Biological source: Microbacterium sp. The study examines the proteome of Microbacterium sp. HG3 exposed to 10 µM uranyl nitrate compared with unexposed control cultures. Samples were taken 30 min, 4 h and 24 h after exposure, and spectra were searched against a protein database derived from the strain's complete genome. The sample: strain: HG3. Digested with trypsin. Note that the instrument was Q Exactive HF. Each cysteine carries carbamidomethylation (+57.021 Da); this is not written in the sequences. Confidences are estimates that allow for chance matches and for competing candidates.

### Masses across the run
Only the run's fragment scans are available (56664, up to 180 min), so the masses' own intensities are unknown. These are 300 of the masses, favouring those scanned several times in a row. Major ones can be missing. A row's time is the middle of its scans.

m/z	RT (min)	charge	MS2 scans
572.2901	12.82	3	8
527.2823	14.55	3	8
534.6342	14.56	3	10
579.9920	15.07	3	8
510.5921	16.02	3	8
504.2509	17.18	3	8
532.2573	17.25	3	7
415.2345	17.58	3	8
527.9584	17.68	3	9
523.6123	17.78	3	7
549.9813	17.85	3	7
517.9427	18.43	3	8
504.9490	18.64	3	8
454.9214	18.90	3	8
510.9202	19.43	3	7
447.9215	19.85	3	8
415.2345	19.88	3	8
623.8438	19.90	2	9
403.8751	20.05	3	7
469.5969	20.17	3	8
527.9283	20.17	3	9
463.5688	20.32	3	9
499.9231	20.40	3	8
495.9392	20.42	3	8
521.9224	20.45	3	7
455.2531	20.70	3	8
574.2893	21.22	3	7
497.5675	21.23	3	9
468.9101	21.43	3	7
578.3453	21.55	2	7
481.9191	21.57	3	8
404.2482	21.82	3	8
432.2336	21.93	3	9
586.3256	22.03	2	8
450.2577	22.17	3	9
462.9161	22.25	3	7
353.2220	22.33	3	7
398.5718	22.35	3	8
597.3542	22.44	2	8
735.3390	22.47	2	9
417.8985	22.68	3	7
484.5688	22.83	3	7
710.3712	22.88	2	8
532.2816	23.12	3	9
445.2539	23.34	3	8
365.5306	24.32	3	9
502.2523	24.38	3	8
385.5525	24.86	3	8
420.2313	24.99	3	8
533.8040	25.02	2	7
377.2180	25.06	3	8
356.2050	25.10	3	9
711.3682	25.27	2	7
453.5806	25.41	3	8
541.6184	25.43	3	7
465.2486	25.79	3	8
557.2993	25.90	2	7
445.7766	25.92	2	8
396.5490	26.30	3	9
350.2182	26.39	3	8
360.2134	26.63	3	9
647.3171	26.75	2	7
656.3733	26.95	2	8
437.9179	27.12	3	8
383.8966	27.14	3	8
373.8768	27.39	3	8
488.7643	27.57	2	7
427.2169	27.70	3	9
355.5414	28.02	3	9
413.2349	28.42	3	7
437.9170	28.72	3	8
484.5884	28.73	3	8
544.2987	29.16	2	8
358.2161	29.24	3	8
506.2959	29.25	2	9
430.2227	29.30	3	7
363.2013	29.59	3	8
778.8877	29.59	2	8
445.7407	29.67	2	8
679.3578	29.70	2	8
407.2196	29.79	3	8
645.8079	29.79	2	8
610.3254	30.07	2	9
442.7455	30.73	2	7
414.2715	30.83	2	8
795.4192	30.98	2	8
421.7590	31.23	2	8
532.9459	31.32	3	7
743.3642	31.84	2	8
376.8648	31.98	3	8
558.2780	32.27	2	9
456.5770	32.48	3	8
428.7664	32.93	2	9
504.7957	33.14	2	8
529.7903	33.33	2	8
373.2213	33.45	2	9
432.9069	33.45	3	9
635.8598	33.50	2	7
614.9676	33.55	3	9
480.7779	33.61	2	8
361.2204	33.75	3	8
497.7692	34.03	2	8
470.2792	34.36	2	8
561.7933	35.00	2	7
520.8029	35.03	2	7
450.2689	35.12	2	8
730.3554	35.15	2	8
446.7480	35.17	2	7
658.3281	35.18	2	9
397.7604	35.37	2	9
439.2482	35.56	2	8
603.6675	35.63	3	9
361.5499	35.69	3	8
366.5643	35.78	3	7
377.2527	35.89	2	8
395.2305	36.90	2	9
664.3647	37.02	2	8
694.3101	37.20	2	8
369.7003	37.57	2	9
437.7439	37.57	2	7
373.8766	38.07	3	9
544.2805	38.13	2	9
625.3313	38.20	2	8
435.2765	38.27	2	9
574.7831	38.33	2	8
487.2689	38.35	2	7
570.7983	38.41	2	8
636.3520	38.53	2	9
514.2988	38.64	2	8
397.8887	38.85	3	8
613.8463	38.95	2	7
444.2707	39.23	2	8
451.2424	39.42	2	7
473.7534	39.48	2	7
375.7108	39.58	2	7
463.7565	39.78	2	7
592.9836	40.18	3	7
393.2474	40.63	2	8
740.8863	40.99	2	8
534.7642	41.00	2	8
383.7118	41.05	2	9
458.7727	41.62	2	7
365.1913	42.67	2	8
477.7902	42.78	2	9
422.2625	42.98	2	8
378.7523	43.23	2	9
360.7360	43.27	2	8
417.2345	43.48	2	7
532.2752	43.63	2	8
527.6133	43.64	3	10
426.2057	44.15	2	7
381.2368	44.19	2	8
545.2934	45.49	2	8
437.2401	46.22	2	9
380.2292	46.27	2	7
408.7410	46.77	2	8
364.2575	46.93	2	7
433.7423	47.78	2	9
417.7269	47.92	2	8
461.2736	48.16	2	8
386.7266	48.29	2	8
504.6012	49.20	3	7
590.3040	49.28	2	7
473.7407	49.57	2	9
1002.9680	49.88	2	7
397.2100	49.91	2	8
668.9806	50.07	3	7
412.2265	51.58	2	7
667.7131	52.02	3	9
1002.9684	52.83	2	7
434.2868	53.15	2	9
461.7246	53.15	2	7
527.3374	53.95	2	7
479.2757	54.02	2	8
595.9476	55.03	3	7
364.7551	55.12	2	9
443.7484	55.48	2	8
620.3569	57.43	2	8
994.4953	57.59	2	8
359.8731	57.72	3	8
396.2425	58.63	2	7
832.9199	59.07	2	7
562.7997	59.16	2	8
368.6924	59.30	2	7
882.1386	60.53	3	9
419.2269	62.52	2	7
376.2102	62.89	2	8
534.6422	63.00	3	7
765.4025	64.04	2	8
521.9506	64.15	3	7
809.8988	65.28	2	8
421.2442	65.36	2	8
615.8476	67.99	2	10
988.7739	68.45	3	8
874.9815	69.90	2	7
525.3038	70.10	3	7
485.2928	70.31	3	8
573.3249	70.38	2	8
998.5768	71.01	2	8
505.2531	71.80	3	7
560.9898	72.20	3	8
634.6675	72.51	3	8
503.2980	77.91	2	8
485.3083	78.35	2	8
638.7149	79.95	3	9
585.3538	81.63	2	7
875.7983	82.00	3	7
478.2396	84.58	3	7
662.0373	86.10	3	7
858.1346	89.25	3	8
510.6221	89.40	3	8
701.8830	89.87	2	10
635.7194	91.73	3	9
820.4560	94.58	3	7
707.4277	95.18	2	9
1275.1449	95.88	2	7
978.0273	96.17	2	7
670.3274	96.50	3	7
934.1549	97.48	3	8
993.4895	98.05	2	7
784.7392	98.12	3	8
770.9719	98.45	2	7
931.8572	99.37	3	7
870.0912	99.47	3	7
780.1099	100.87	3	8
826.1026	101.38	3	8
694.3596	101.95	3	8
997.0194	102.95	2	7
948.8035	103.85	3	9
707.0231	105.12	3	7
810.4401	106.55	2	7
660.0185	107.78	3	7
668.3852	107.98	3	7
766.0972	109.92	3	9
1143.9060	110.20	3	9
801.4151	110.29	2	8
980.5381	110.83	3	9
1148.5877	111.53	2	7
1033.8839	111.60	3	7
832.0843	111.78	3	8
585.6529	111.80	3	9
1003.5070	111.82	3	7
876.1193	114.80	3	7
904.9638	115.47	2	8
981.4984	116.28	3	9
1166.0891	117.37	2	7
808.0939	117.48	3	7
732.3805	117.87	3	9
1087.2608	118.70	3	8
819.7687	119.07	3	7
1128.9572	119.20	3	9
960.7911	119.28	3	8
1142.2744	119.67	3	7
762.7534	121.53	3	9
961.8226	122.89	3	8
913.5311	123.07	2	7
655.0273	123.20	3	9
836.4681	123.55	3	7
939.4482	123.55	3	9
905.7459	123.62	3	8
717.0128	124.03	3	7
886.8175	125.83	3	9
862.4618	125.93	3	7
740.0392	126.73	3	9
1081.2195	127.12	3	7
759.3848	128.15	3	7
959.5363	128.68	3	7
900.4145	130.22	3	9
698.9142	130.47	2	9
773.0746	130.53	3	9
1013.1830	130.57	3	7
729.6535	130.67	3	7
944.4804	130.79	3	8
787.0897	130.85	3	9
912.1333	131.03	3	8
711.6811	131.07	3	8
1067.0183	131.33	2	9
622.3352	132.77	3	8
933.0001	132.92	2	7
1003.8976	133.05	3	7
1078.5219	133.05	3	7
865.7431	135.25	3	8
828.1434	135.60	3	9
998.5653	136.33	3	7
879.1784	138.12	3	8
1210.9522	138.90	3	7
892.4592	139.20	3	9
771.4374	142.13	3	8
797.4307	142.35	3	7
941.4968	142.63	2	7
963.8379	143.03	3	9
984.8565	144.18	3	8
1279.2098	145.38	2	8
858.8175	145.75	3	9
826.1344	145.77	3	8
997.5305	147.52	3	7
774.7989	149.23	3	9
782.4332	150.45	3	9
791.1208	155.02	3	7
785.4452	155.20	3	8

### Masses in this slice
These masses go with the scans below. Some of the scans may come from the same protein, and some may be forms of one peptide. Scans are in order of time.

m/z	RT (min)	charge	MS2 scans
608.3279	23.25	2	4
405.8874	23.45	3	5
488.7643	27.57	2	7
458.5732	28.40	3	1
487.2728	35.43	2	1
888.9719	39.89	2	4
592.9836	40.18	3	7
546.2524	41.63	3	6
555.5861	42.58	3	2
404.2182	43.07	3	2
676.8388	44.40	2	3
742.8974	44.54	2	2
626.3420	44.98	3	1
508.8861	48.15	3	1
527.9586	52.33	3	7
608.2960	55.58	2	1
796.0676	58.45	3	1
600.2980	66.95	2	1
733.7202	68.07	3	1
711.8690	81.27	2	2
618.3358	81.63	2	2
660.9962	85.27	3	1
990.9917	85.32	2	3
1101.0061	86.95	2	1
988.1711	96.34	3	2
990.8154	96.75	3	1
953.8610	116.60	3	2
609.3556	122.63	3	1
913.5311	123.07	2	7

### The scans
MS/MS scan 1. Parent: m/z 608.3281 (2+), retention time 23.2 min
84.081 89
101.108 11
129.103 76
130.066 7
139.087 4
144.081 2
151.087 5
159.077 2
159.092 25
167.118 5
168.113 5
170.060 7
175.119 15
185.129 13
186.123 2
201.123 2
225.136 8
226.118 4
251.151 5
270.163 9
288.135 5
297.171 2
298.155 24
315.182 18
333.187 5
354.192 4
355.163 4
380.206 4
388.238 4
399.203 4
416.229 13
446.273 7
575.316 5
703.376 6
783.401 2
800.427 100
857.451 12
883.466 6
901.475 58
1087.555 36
Peaks accounted for: 175.119 y1 | 333.187 y3 | 446.273 y4 | 575.316 y5 | 703.376 y6 | 800.427 y7 | 901.475 y8 | 1087.555 y9 | 315.182 b2 | 416.229 b3 | 883.466 b7 | 783.401 y7-NH3 | 297.171 b2-H2O | 298.155 b2-NH3 | 399.203 b3-NH3 | 101.108 a1 | 388.238 a3 | 159.077 internal SA | 201.123 internal IS | 226.118 internal PQ | 288.135 internal WT | 355.163 internal PQE | 84.081 Imm-K-NH3 | 159.092 Imm-W
Potential peptides:
1. KWTPQEISAR | 99%
Source protein: Chaperone protein DnaK (dnaK_2, A0A4Y4B644, Microbacterium maritypicum)

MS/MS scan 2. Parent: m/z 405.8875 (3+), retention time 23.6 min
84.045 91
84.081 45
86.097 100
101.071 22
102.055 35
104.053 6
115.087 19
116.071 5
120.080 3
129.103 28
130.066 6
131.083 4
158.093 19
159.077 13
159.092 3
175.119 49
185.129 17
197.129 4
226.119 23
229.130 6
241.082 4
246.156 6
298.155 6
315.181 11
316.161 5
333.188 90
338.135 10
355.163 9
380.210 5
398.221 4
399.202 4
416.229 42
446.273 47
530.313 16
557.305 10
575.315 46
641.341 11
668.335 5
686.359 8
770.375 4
Same neutral mass as scan 1, in a different charge state and at about the same time. The peaks in common include scan 1's b2, b3, y1, y3, y4 and y5.
Peaks accounted for: 175.119 y1 | 246.156 y2 | 333.188 y3 | 446.273 y4 | 575.315 y5 | 315.181 b2 | 158.093 b2^2+ | 416.229 b3 | 641.341 b5 | 229.130 y2-NH3 | 316.161 y3-NH3 | 557.305 y5-H2O | 298.155 b2-NH3 | 398.221 b3-H2O | 399.202 b3-NH3 | 131.083 internal SA-CO | 159.077 internal SA | 226.119 internal PQ | 355.163 internal PQE | 84.045 Imm-E-H2O | 84.081 Imm-K-NH3 | 86.097 Imm-L/I | 101.071 Imm-Q | 102.055 Imm-E | 159.092 Imm-W
Potential peptides:
1. KWTPQEISAR | 99%
Source protein: Chaperone protein DnaK (dnaK_2, A0A4Y4B644, Microbacterium maritypicum)

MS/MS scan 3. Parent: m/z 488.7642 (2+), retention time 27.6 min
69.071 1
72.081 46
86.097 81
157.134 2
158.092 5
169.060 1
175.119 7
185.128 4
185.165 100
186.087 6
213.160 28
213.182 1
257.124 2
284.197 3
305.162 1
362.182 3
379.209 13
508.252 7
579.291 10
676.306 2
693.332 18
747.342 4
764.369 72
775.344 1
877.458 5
Peaks accounted for: 175.119 y1 | 379.209 y3 | 508.252 y4 | 579.291 y5 | 693.332 y6 | 764.369 y7 | 877.458 y8 | 213.160 b2 | 284.197 b3 | 158.092 y1-NH3 | 305.162 y2-NH3 | 362.182 y3-NH3 | 676.306 y6-NH3 | 747.342 y7-NH3 | 185.165 a2 | 157.134 internal IA-CO | 185.128 internal IA | 186.087 internal AN | 257.124 internal ANA | 72.081 Imm-V | 86.097 Imm-L/I
Potential peptides:
1. VIANAEGFR | 99%
Source protein: Chaperone protein DnaK (dnaK_2, A0A4Y4B644, Microbacterium maritypicum)

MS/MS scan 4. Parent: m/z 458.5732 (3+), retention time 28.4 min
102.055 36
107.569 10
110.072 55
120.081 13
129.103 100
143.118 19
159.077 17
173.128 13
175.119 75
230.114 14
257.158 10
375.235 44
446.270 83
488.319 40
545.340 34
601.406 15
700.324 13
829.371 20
Peaks accounted for: 175.119 y1 | 375.235 y3 | 446.270 y4 | 545.340 y5 | 700.324 b6 | 829.371 b7 | 159.077 internal AS | 102.055 Imm-E
Potential peptides:
1. LDRDEAEVASLR | 90%

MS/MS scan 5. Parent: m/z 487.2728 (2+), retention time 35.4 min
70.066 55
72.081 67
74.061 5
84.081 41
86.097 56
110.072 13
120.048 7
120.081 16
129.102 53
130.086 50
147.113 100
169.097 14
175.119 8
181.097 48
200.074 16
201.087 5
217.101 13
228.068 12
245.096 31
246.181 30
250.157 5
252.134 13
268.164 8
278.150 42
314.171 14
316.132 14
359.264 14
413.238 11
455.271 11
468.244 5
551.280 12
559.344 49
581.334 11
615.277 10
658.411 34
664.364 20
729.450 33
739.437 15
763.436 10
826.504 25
Peaks accounted for: 147.113 y1 | 246.181 y2 | 359.264 y3 | 559.344 y5 | 658.411 y6 | 729.450 y7 | 826.504 y8 | 245.096 b2 | 316.132 b3 | 615.277 b6 | 129.102 y1-H2O | 130.086 y1-NH3 | 181.097 b2-CH4SO | 252.134 b3-CH4SO | 551.280 b6-CH4SO | 664.364 b7-CH4SO | 763.436 b8-CH4SO | 120.048 a1 | 217.101 a2 | 455.271 parent-CH4SO^2+ | 169.097 internal PA | 201.087 internal AE | 268.164 internal PAV | 314.171 internal AEL | 413.238 internal VAEL | 468.244 internal PAVAE | 70.066 Imm-P | 72.081 Imm-V | 84.081 Imm-K-NH3 | 86.097 Imm-L/I
Potential peptides:
1. M(+15.99)PAVAELVK | 99%
Source protein: Chaperone protein DnaK (dnaK_2, A0A4Y4B644, Microbacterium maritypicum)

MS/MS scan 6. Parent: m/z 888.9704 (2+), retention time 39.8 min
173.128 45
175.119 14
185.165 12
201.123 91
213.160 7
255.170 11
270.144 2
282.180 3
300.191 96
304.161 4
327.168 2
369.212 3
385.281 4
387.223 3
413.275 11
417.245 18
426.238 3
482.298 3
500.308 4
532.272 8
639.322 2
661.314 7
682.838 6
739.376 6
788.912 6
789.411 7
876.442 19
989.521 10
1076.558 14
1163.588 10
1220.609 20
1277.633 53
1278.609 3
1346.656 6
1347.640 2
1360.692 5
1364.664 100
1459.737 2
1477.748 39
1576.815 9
Peaks accounted for: 175.119 y1 | 304.161 y2 | 417.245 y3 | 532.272 y4 | 661.314 y5 | 789.411 y6 | 876.442 y7 | 989.521 y8 | 1076.558 y9 | 1163.588 y10 | 1220.609 y11 | 1277.633 y12 | 639.322 y12^2+ | 1364.664 y13 | 682.838 y13^2+ | 1477.748 y14 | 739.376 y14^2+ | 1576.815 y15 | 788.912 y15^2+ | 201.123 b2 | 300.191 b3 | 413.275 b4 | 500.308 b5 | 1360.692 b14 | 1346.656 y13-H2O | 1347.640 y13-NH3 | 1459.737 y14-H2O | 282.180 b3-H2O | 482.298 b5-H2O | 173.128 a2 | 385.281 a4 | 185.165 internal IV-CO | 213.160 internal IV
Potential peptides:
1. SIVISGGSSLSKEDIER | 99%
Source protein: Chaperone protein DnaK (dnaK_2, A0A4Y4B644, Microbacterium maritypicum)

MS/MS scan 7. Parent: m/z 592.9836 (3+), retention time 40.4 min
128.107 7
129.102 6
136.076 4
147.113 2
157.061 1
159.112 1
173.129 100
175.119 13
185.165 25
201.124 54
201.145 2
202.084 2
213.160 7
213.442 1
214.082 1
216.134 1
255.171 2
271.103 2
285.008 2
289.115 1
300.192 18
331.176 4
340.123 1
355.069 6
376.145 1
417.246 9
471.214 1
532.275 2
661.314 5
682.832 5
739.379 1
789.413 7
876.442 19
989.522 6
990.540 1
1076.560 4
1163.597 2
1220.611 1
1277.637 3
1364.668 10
The same neutral mass as scan 6, at another charge. The peaks in common include scan 6's y8, y9, y10, y11, y12, y13, y13^2+ and y14^2+.
Peaks accounted for: 175.119 y1 | 417.246 y3 | 532.275 y4 | 661.314 y5 | 789.413 y6 | 876.442 y7 | 989.522 y8 | 1076.560 y9 | 1163.597 y10 | 1220.611 y11 | 1277.637 y12 | 1364.668 y13 | 682.832 y13^2+ | 739.379 y14^2+ | 201.124 b2 | 300.192 b3 | 173.129 a2 | 185.165 internal IV-CO | 202.084 internal SGG | 213.160 internal IV | 216.134 internal SK | 289.115 internal SGGS
Potential peptides:
1. SIVISGGSSLSKEDIER | 99%
Source protein: Chaperone protein DnaK (dnaK_2, A0A4Y4B644, Microbacterium maritypicum)

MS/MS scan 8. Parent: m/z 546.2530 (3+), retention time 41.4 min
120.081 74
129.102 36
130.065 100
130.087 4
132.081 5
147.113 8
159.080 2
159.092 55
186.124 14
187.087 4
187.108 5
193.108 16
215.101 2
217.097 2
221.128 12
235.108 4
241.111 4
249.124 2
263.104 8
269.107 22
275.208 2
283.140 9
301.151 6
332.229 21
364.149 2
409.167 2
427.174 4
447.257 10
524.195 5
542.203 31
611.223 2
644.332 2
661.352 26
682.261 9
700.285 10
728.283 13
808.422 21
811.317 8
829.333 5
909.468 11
Peaks accounted for: 147.113 y1 | 275.208 y2 | 332.229 y3 | 447.257 y4 | 661.352 y6 | 808.422 y7 | 909.468 y8 | 269.107 b2 | 427.174 b4 | 542.203 b5 | 728.283 b6 | 829.333 b7 | 129.102 y1-H2O | 130.087 y1-NH3 | 409.167 b4-H2O | 524.195 b5-H2O | 811.317 b7-H2O | 241.111 a2 | 700.285 a6 | 186.124 internal GK | 187.108 internal DV-CO | 215.101 internal DV | 221.128 internal TF-CO | 235.108 internal FD-CO | 249.124 internal TF | 263.104 internal FD | 301.151 internal DGK | 364.149 internal TFD | 120.081 Imm-F | 159.092 Imm-W
Potential peptides:
1. HMGTDWTFDVDGKK | 99%
Source protein: Chaperone protein DnaK (dnaK_2, A0A4Y4B644, Microbacterium maritypicum)

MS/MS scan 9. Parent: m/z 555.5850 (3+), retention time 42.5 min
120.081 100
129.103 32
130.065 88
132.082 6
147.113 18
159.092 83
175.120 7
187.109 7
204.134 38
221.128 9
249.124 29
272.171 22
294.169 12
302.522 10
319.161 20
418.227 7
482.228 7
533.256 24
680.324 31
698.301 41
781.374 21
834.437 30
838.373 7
Peaks accounted for: 147.113 y1 | 204.134 y2 | 319.161 y3 | 418.227 y4 | 533.256 y5 | 680.324 y6 | 781.374 y7 | 294.169 b2 | 482.228 b4 | 698.301 b6 | 129.103 y1-H2O | 187.109 y2-NH3 | 221.128 internal TF-CO | 249.124 internal TF | 120.081 Imm-F | 159.092 Imm-W
Potential peptides:
1. RHMGTDWTFDVDGK | 90%
Source protein: Chaperone protein DnaK (dnaK_2, A0A4Y4B644, Microbacterium maritypicum)

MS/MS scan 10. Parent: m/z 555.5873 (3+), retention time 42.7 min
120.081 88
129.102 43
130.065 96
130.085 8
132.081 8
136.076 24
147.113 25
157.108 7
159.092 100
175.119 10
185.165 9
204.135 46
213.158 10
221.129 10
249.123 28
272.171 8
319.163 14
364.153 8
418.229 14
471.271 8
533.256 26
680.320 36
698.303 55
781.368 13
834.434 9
The same precursor as scan 9 and at about the same time. Recurring here: that scan's b6, y1, y2, y3, y4, y5, y6 and y7.
Peaks accounted for: 147.113 y1 | 204.135 y2 | 319.163 y3 | 418.229 y4 | 533.256 y5 | 680.320 y6 | 781.368 y7 | 698.303 b6 | 129.102 y1-H2O | 130.085 y1-NH3 | 221.129 internal TF-CO | 249.123 internal TF | 364.153 internal TFD | 120.081 Imm-F | 159.092 Imm-W
Potential peptides:
1. RHMGTDWTFDVDGK | 99%
Source protein: Chaperone protein DnaK (dnaK_2, A0A4Y4B644, Microbacterium maritypicum)

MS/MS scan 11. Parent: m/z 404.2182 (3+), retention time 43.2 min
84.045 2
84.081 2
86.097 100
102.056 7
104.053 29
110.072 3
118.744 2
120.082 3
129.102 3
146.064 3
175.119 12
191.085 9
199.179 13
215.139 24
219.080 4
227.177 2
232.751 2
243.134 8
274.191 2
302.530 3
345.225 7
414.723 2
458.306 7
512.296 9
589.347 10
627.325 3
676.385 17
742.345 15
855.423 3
Peaks accounted for: 175.119 y1 | 274.191 y2 | 512.296 y4 | 627.325 y5 | 742.345 y6 | 855.423 y7 | 243.134 b2 | 215.139 a2 | 199.179 internal LL-CO | 227.177 internal LL | 84.045 Imm-E-H2O | 86.097 Imm-L/I | 102.056 Imm-E | 110.072 Imm-H
Potential peptides:
1. LELLDDTHVR | 99%

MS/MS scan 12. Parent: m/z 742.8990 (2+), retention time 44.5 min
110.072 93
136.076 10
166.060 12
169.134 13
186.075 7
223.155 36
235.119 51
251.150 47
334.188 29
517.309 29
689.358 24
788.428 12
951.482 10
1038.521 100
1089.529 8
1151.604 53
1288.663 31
Peaks accounted for: 517.309 y5 | 689.358 y7 | 788.428 y8 | 951.482 y9 | 1038.521 y10 | 1151.604 y11 | 1288.663 y12 | 334.188 b3 | 169.134 a2 | 223.155 internal HL-CO | 235.119 internal PH | 251.150 internal HL | 110.072 Imm-H | 136.076 Imm-Y
Potential peptides:
1. VPHLSYVGDATIGR | 99%
Source protein: Bifunctional protein GlmU (glmU, A0AAD3ZY69, Microbacterium maritypicum)

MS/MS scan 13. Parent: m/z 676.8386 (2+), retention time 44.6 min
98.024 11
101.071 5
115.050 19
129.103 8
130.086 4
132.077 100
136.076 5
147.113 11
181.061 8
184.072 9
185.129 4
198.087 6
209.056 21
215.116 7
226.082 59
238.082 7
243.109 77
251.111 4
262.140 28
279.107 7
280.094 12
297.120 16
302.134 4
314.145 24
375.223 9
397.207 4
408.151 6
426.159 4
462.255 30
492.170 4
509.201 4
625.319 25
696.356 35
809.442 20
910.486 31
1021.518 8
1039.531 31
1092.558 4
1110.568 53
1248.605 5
Peaks accounted for: 147.113 y1 | 262.140 y2 | 375.223 y3 | 462.255 y4 | 625.319 y5 | 696.356 y6 | 809.442 y7 | 910.486 y8 | 1039.531 y9 | 1110.568 y10 | 243.109 b2 | 314.145 b3 | 129.103 y1-H2O | 130.086 y1-NH3 | 1021.518 y9-H2O | 1092.558 y10-H2O | 226.082 b2-NH3 | 297.120 b3-NH3 | 426.159 b4-NH3 | 215.116 a2 | 185.129 internal LA | 302.134 internal AET | 101.071 Imm-Q | 136.076 Imm-Y
Potential peptides:
1. NQAETLAYSIDK | 99%
Source protein: Chaperone protein DnaK (dnaK_2, A0A4Y4B644, Microbacterium maritypicum)

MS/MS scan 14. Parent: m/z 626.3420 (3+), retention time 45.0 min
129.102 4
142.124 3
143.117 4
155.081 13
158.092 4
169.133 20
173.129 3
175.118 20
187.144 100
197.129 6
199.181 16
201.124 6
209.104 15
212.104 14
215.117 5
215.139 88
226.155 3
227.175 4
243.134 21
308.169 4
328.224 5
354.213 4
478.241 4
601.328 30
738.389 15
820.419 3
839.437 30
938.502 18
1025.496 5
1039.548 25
Peaks accounted for: 175.118 y1 | 601.328 y5 | 738.389 y6 | 839.437 y7 | 938.502 y8 | 1039.548 y9 | 215.139 b2 | 328.224 b3 | 158.092 y1-NH3 | 197.129 b2-H2O | 187.144 a2 | 155.081 internal GP | 173.129 internal VT-CO | 199.181 internal LI-CO | 201.124 internal VT | 212.104 internal GGP | 227.175 internal LI | 243.134 internal IE
Potential peptides:
1. TLIEAGGPVTVTHPEVTR | 90%

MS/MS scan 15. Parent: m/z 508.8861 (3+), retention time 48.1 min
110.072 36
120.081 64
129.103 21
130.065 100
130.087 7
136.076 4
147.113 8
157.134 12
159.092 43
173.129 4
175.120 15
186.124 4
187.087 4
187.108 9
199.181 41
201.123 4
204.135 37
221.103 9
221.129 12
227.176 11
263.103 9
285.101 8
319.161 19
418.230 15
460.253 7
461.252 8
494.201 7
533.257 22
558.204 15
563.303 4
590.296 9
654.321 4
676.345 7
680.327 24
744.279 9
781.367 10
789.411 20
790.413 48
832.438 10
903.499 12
Against scan 9, the neutral mass is about 140.10 Da lighter. Recurring here: scan 9's y1, y2, y3, y4, y5, y6 and y7. Moved by the same mass: that scan's b6 to 558.204 (b5 here).
Peaks accounted for: 147.113 y1 | 204.135 y2 | 319.161 y3 | 418.230 y4 | 533.257 y5 | 680.327 y6 | 781.367 y7 | 285.101 b2 | 558.204 b5 | 744.279 b6 | 129.103 y1-H2O | 130.087 y1-NH3 | 186.124 y2-H2O | 187.108 y2-NH3 | 221.103 b2-CH4SO | 494.201 b5-CH4SO | 263.103 internal FD | 110.072 Imm-H | 120.081 Imm-F | 159.092 Imm-W
Potential peptides:
1. HM(+15.99)GTDWTFDVDGK | 99%
Source protein: Chaperone protein DnaK (dnaK_2, A0A4Y4B644, Microbacterium maritypicum)

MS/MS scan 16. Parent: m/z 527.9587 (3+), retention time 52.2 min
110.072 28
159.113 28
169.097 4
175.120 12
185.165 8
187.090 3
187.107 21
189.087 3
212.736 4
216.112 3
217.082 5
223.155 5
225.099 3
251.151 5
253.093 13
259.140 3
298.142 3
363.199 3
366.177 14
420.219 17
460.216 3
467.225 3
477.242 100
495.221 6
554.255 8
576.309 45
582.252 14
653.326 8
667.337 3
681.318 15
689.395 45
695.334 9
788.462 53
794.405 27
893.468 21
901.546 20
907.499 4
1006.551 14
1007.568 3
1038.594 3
Peaks accounted for: 175.120 y1 | 363.199 y3 | 420.219 y4 | 477.242 y5 | 576.309 y6 | 689.395 y7 | 788.462 y8 | 901.546 y9 | 187.107 b2 | 681.318 b6 | 794.405 b7 | 893.468 b8 | 1006.551 b9 | 259.140 y2-NH3 | 460.216 y5-NH3 | 169.097 b2-H2O | 298.142 b3-H2O | 159.113 a2 | 653.326 a6 | 189.087 internal ST | 217.082 internal SE | 223.155 internal HI-CO | 225.099 internal DH-CO | 251.151 internal HI | 253.093 internal DH | 366.177 internal IDH | 495.221 internal EIDH | 110.072 Imm-H
Potential peptides:
1. VSEIDHIVLVGGSTR | 99%
Source protein: Chaperone protein DnaK (dnaK_2, A0A4Y4B644, Microbacterium maritypicum)

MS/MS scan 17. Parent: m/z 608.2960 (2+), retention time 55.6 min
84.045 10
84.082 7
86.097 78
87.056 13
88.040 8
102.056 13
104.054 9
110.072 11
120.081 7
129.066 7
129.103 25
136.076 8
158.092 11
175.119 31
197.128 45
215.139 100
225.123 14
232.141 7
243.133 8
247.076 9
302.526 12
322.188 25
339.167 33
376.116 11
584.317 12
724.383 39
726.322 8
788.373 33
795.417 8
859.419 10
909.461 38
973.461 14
Peaks accounted for: 175.119 y1 | 322.188 y2 | 584.317 y4 | 788.373 y6 | 859.419 y7 | 973.461 y8 | 243.133 b2 | 158.092 y1-NH3 | 795.417 y7-CH4SO | 909.461 y8-CH4SO | 225.123 b2-H2O | 339.167 b3-H2O | 102.056 a1 | 215.139 a2 | 129.066 internal AG | 84.045 Imm-E-H2O | 86.097 Imm-L/I | 87.056 Imm-N | 104.054 Imm-M | 120.081 Imm-F | 136.076 Imm-Y
Potential peptides:
1. EINAGM(+15.99)YVFR | 99%
Source protein: Bifunctional protein GlmU (glmU, A0AAD3ZY69, Microbacterium maritypicum)

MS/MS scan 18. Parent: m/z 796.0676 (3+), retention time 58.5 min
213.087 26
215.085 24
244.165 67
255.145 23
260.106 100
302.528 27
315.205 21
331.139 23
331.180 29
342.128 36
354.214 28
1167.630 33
Peaks accounted for: 244.165 y2 | 315.205 y3 | 1167.630 y10 | 260.106 b3 | 213.087 internal PD | 342.128 internal PDE
Potential peptides:
1. AGMVAPDETTFVYLEGRPHAPK | 60%
2. another sequence or form | 40%

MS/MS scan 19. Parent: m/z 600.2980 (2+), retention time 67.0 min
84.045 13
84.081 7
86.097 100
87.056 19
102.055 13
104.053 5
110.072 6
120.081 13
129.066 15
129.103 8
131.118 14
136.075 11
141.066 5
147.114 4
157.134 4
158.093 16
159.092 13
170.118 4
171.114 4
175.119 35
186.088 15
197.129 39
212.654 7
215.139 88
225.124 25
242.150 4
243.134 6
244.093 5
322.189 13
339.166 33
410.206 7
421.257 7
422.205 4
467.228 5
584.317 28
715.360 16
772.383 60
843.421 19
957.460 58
Compared with scan 17, this peptide measures about 16.00 Da lighter. Recurring here: scan 17's b2, y1, y2 and y4. Shifted by that mass: that scan's y6 to 772.383, y7 to 843.421, y8 to 957.460.
Peaks accounted for: 175.119 y1 | 322.189 y2 | 421.257 y3 | 584.317 y4 | 715.360 y5 | 772.383 y6 | 843.421 y7 | 957.460 y8 | 243.134 b2 | 158.093 y1-NH3 | 225.124 b2-H2O | 339.166 b3-H2O | 410.206 b4-H2O | 467.228 b5-H2O | 102.055 a1 | 215.139 a2 | 129.066 internal AG | 186.088 internal NA | 84.045 Imm-E-H2O | 86.097 Imm-L/I | 87.056 Imm-N | 104.053 Imm-M | 120.081 Imm-F | 136.075 Imm-Y
Potential peptides:
1. EINAGMYVFR | 99%
Source protein: Bifunctional protein GlmU (glmU, A0AAD3ZY69, Microbacterium maritypicum)

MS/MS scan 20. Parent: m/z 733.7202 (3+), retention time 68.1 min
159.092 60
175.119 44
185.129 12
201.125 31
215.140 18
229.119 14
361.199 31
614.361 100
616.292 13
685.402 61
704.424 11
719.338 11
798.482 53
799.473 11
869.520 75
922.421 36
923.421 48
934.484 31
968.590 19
Peaks accounted for: 175.119 y1 | 614.361 y5 | 685.402 y6 | 798.482 y7 | 869.520 y8 | 968.590 y9 | 616.292 b6 | 185.129 internal AI | 215.140 internal TL | 159.092 Imm-W
Potential peptides:
1. TDKDGVWVDSQVAIAPTLQR | 90%

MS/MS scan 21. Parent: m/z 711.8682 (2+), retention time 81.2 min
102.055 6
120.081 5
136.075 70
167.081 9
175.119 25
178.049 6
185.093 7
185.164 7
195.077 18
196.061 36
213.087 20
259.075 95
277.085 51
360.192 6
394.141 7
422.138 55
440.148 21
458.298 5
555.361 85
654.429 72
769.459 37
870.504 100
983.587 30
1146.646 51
Peaks accounted for: 175.119 y1 | 555.361 y5 | 654.429 y6 | 769.459 y7 | 870.504 y8 | 983.587 y9 | 1146.646 y10 | 277.085 b2 | 440.148 b3 | 213.087 b2-CH4SO | 259.075 b2-H2O | 422.138 b3-H2O | 102.055 a1 | 136.075 Imm-Y
Potential peptides:
1. EM(+15.99)YLTDVPGLLR | 99%
Source protein: Bifunctional protein GlmU (glmU, A0AAD3ZY69, Microbacterium maritypicum)

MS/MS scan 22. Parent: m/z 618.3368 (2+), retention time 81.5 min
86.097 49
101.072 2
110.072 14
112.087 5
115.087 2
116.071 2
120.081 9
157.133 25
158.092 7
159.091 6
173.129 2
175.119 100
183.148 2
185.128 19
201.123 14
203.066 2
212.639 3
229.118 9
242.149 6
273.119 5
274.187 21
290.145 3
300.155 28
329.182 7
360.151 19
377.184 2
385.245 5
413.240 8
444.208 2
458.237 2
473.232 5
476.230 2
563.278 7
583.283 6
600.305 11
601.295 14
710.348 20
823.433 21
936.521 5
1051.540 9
Peaks accounted for: 175.119 y1 | 274.187 y2 | 563.278 y5 | 710.348 y6 | 823.433 y7 | 936.521 y8 | 1051.540 y9 | 185.128 b2 | 300.155 b3 | 413.240 b4 | 158.092 y1-NH3 | 458.237 y4-H2O | 157.133 a2 | 385.245 a4 | 201.123 internal LD-CO | 203.066 internal SD | 229.118 internal LD | 86.097 Imm-L/I | 112.087 Imm-R-NH3 | 120.081 Imm-F
Potential peptides:
1. ALDILFSSDVR | 99%

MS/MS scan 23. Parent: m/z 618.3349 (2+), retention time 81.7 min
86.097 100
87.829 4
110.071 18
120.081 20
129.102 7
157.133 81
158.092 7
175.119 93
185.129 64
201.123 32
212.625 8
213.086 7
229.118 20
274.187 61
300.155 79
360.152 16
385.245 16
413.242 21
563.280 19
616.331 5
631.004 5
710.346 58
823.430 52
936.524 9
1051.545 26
The same precursor as scan 22 and at about the same time. Shared peaks include that scan's b4, y1, y2, y5, y6, y7, y8 and y9.
Peaks accounted for: 175.119 y1 | 274.187 y2 | 563.280 y5 | 710.346 y6 | 823.430 y7 | 936.524 y8 | 1051.545 y9 | 185.129 b2 | 300.155 b3 | 413.242 b4 | 158.092 y1-NH3 | 157.133 a2 | 385.245 a4 | 201.123 internal LD-CO | 229.118 internal LD | 86.097 Imm-L/I | 120.081 Imm-F
Potential peptides:
1. ALDILFSSDVR | 99%

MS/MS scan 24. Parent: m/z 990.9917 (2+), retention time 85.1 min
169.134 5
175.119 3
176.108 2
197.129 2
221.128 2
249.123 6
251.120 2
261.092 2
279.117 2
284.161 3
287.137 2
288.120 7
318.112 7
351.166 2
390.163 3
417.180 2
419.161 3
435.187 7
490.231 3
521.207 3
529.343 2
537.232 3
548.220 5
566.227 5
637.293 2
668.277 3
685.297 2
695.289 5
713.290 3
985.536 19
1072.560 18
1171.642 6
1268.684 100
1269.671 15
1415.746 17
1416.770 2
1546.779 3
Peaks accounted for: 175.119 y1 | 529.343 y5 | 985.536 y9 | 1072.560 y10 | 1171.642 y11 | 1268.684 y12 | 1415.746 y13 | 1546.779 y14 | 249.123 b2 | 435.187 b4 | 566.227 b5 | 713.290 b6 | 417.180 b4-H2O | 548.220 b5-H2O | 695.289 b6-H2O | 221.128 a2 | 685.297 a6 | 169.134 internal PV-CO | 197.129 internal PV | 251.120 internal MF-CO | 261.092 internal EM | 279.117 internal MF | 284.161 internal PVS | 288.120 internal TGE | 318.112 internal GEM | 419.161 internal TGEM
Potential peptides:
1. FTGEMFPVSPETEAVIAR | 99%

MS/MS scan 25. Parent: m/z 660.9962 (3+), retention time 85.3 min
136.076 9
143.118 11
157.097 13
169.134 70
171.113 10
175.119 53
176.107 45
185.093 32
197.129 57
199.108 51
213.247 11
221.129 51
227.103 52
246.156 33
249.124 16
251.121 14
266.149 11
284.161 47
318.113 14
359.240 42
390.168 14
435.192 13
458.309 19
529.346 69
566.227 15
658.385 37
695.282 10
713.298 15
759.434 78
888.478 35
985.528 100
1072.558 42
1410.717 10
Same neutral mass as scan 24, in a different charge state and at about the same time. The peaks in common include scan 24's b2, b4, b5, b6, y1, y5, y9 and y10.
Peaks accounted for: 175.119 y1 | 246.156 y2 | 359.240 y3 | 458.309 y4 | 529.346 y5 | 658.385 y6 | 759.434 y7 | 888.478 y8 | 985.528 y9 | 1072.558 y10 | 249.124 b2 | 435.192 b4 | 566.227 b5 | 713.298 b6 | 695.282 b6-H2O | 221.129 a2 | 143.118 internal AV-CO | 157.097 internal SP-CO | 169.134 internal PV-CO | 171.113 internal AV | 185.093 internal SP | 197.129 internal PV | 199.108 internal PE-CO | 227.103 internal PE | 266.149 internal PVS-H2O | 284.161 internal PVS | 318.113 internal GEM
Potential peptides:
1. FTGEMFPVSPETEAVIAR | 99%

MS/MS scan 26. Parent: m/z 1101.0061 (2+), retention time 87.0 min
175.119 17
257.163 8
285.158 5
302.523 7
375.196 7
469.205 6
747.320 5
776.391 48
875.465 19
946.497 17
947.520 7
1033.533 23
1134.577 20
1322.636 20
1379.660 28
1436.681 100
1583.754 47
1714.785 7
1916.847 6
Peaks accounted for: 175.119 y1 | 375.196 y3 | 776.391 y8 | 875.465 y9 | 946.497 y10 | 1033.533 y11 | 1134.577 y12 | 1322.636 y14 | 1379.660 y15 | 1436.681 y16 | 1583.754 y17 | 1714.785 y18 | 1916.847 y20 | 285.158 b4 | 469.205 b6-H2O | 747.320 b8-H2O | 257.163 a4
Potential peptides:
1. GGGLSDMFGGGMTSAVGSSGLAER | 99%
Source protein: Preprotein translocase subunit SecG (secG, A0ACD4BAS0, Microbacterium maritypicum)

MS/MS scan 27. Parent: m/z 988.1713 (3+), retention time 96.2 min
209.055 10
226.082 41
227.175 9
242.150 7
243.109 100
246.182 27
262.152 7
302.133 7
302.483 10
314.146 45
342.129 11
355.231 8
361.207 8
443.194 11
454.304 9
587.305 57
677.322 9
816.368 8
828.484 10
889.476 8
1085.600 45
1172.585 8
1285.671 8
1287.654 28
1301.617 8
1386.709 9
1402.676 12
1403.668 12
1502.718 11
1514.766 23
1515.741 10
Peaks accounted for: 246.182 y2 | 361.207 y3 | 587.305 y5 | 828.484 y7 | 1172.585 y10 | 1301.617 y11 | 1402.676 y12 | 1515.741 y13 | 243.109 b2 | 314.146 b3 | 443.194 b4 | 226.082 b2-NH3 | 227.175 internal LI | 302.133 internal AET | 342.129 internal PED | 1403.668 y12 iso1
Potential peptides:
1. NQAETLAYSIDKLITENDDKLPEDVK | 90%
Source protein: Chaperone protein DnaK (dnaK_2, A0A4Y4B644, Microbacterium maritypicum)

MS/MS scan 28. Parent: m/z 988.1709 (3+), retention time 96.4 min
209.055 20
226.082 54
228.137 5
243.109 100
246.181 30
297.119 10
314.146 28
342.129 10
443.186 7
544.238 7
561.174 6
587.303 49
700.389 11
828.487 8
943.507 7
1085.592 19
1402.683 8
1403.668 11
The same precursor as scan 27 and at about the same time. Recurring here: scan 27's b2, b3, b4, y2, y5, y7 and y12.
Peaks accounted for: 246.181 y2 | 587.303 y5 | 700.389 y6 | 828.487 y7 | 943.507 y8 | 1402.683 y12 | 243.109 b2 | 314.146 b3 | 443.186 b4 | 544.238 b5 | 226.082 b2-NH3 | 297.119 b3-NH3 | 342.129 internal PED
Potential peptides:
1. NQAETLAYSIDKLITENDDKLPEDVK | 90%
Source protein: Chaperone protein DnaK (dnaK_2, A0A4Y4B644, Microbacterium maritypicum)

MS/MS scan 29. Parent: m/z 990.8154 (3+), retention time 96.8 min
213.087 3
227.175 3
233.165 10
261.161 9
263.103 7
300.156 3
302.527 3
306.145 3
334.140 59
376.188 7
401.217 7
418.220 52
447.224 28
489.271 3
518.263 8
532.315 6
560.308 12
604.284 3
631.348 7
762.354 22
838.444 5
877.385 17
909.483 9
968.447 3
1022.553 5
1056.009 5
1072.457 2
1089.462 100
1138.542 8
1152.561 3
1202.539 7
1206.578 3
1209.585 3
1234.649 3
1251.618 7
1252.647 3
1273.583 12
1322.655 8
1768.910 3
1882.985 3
Peaks accounted for: 418.220 y3 | 604.284 y5 | 762.354 y7 | 877.385 y8 | 1089.462 y10 | 1202.539 y11 | 1273.583 y12 | 1056.009 y20^2+ | 334.140 b3 | 447.224 b4 | 560.308 b5 | 631.348 b6 | 306.145 a3 | 532.315 a5 | 213.087 internal DP | 227.175 internal IL | 233.165 internal FI-CO | 261.161 internal FI | 263.103 internal DF | 376.188 internal DFI | 489.271 internal DFIL
Potential peptides:
1. ADFILANDPDADRLAVAIPDDSAADGWR | 85%
2. another sequence or form | 15%

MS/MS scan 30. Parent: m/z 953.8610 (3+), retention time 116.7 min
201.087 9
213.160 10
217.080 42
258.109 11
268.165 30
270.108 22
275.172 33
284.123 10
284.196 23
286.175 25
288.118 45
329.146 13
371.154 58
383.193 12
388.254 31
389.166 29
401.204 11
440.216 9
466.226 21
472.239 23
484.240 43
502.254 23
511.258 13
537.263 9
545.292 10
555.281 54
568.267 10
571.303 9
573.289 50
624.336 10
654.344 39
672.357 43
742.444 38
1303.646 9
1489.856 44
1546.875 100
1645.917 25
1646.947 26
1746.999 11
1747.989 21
Peaks accounted for: 275.172 y3 | 388.254 y4 | 742.444 y8 | 1489.856 y14 | 1546.875 y15 | 1645.917 y16 | 1746.999 y17 | 217.080 b2 | 288.118 b3 | 389.166 b4 | 502.254 b5 | 573.289 b6 | 672.357 b7 | 286.175 y6-NH3^2+ | 270.108 b3-H2O | 371.154 b4-H2O | 484.240 b5-H2O | 555.281 b6-H2O | 654.344 b7-H2O | 545.292 a6 | 201.087 internal AE | 213.160 internal VI | 258.109 internal GAE | 284.196 internal LAV | 329.146 internal GAEA | 401.204 internal DATL | 1747.989 y17 iso1
Potential peptides:
1. TDATLAVIGAEATVGPFSFLRPGTVLGAK | 90%
Source protein: Bifunctional protein GlmU (glmU, A0AAD3ZY69, Microbacterium maritypicum)

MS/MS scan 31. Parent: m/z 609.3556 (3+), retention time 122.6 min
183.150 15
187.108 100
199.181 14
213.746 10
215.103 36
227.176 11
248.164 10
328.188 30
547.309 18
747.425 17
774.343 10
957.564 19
Peaks accounted for: 248.164 y2 | 547.309 y5 | 747.425 y7 | 957.564 y9 | 215.103 b2 | 328.188 b3 | 187.108 a2 | 199.181 internal LL-CO | 227.176 internal LL
Potential peptides:
1. DVLLIDVTPLSLGIETK | 90%
Source protein: Chaperone protein DnaK (dnaK_2, A0A4Y4B644, Microbacterium maritypicum)

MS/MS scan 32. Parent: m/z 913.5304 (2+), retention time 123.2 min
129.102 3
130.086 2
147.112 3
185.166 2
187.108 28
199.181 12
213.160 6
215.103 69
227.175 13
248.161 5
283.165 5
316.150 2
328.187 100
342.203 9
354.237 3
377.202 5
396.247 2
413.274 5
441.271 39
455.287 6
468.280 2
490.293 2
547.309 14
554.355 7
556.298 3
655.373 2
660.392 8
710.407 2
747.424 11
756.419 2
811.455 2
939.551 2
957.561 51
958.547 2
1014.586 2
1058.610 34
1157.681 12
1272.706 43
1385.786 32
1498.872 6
The same neutral mass as scan 31, at another charge. Shared peaks include that scan's b2, b3, y2, y5, y7 and y9.
Peaks accounted for: 147.112 y1 | 248.161 y2 | 377.202 y3 | 547.309 y5 | 660.392 y6 | 747.424 y7 | 957.561 y9 | 1058.610 y10 | 1157.681 y11 | 1272.706 y12 | 1385.786 y13 | 1498.872 y14 | 215.103 b2 | 328.187 b3 | 441.271 b4 | 554.355 b5 | 129.102 y1-H2O | 130.086 y1-NH3 | 939.551 y9-H2O | 187.108 a2 | 413.274 a4 | 185.166 internal VL-CO | 199.181 internal LL-CO | 213.160 internal VL | 227.175 internal LL | 316.150 internal DVT | 342.203 internal LID | 455.287 internal LLID | 468.280 internal PLSLG
Potential peptides:
1. DVLLIDVTPLSLGIETK | 99%
Source protein: Chaperone protein DnaK (dnaK_2, A0A4Y4B644, Microbacterium maritypicum)

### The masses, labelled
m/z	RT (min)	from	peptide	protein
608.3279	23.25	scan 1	KWTPQEISAR	Chaperone protein DnaK (A0A4Y4B644)
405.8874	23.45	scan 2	KWTPQEISAR	Chaperone protein DnaK (A0A4Y4B644)
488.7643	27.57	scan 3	VIANAEGFR	Chaperone protein DnaK (A0A4Y4B644)
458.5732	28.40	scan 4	LDRDEAEVASLR	-
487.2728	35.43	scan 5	M(+15.99)PAVAELVK	Chaperone protein DnaK (A0A4Y4B644)
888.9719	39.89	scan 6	SIVISGGSSLSKEDIER	Chaperone protein DnaK (A0A4Y4B644)
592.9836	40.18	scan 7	SIVISGGSSLSKEDIER	Chaperone protein DnaK (A0A4Y4B644)
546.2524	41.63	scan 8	HMGTDWTFDVDGKK	Chaperone protein DnaK (A0A4Y4B644)
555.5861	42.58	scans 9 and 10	RHMGTDWTFDVDGK	Chaperone protein DnaK (A0A4Y4B644)
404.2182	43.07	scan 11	LELLDDTHVR	-
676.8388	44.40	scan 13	NQAETLAYSIDK	Chaperone protein DnaK (A0A4Y4B644)
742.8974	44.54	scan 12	VPHLSYVGDATIGR	glmU
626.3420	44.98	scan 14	TLIEAGGPVTVTHPEVTR	-
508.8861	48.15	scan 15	HM(+15.99)GTDWTFDVDGK	Chaperone protein DnaK (A0A4Y4B644)
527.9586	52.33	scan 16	VSEIDHIVLVGGSTR	Chaperone protein DnaK (A0A4Y4B644)
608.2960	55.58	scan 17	EINAGM(+15.99)YVFR	glmU
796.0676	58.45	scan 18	AGMVAPDETTFVYLEGRPHAPK (uncertain)	-
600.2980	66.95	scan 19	EINAGMYVFR	glmU
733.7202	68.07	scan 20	TDKDGVWVDSQVAIAPTLQR	-
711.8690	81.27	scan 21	EM(+15.99)YLTDVPGLLR	glmU
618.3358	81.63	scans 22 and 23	ALDILFSSDVR	-
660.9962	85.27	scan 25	FTGEMFPVSPETEAVIAR	-
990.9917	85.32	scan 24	FTGEMFPVSPETEAVIAR	-
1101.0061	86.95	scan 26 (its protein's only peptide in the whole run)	GGGLSDMFGGGMTSAVGSSGLAER	secG (rests on one peptide)
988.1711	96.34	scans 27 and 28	NQAETLAYSIDKLITENDDKLPEDVK	Chaperone protein DnaK (A0A4Y4B644)
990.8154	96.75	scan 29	ADFILANDPDADRLAVAIPDDSAADGWR	-
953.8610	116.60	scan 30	TDATLAVIGAEATVGPFSFLRPGTVLGAK	glmU
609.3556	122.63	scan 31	DVLLIDVTPLSLGIETK	Chaperone protein DnaK (A0A4Y4B644)
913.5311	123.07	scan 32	DVLLIDVTPLSLGIETK	Chaperone protein DnaK (A0A4Y4B644)

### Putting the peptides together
- Scans 1, 2, 3, 5, 6, 7, 8, 9, 10, 13, 15, 16, 27, 28, 31 and 32: 11 peptides of Chaperone protein DnaK (dnaK_2, A0A4Y4B644, Microbacterium maritypicum). These scans cover residues 26-34, 71-94, 307-330, 364-380, 474-490 and 513-538 of its 621 residues.
- Scans 12, 17, 19, 21 and 30: 4 peptides of Bifunctional protein GlmU (glmU, A0AAD3ZY69, Microbacterium maritypicum). These scans cover residues 174-183, 202-213, 319-347 and 367-380 of its 476 residues.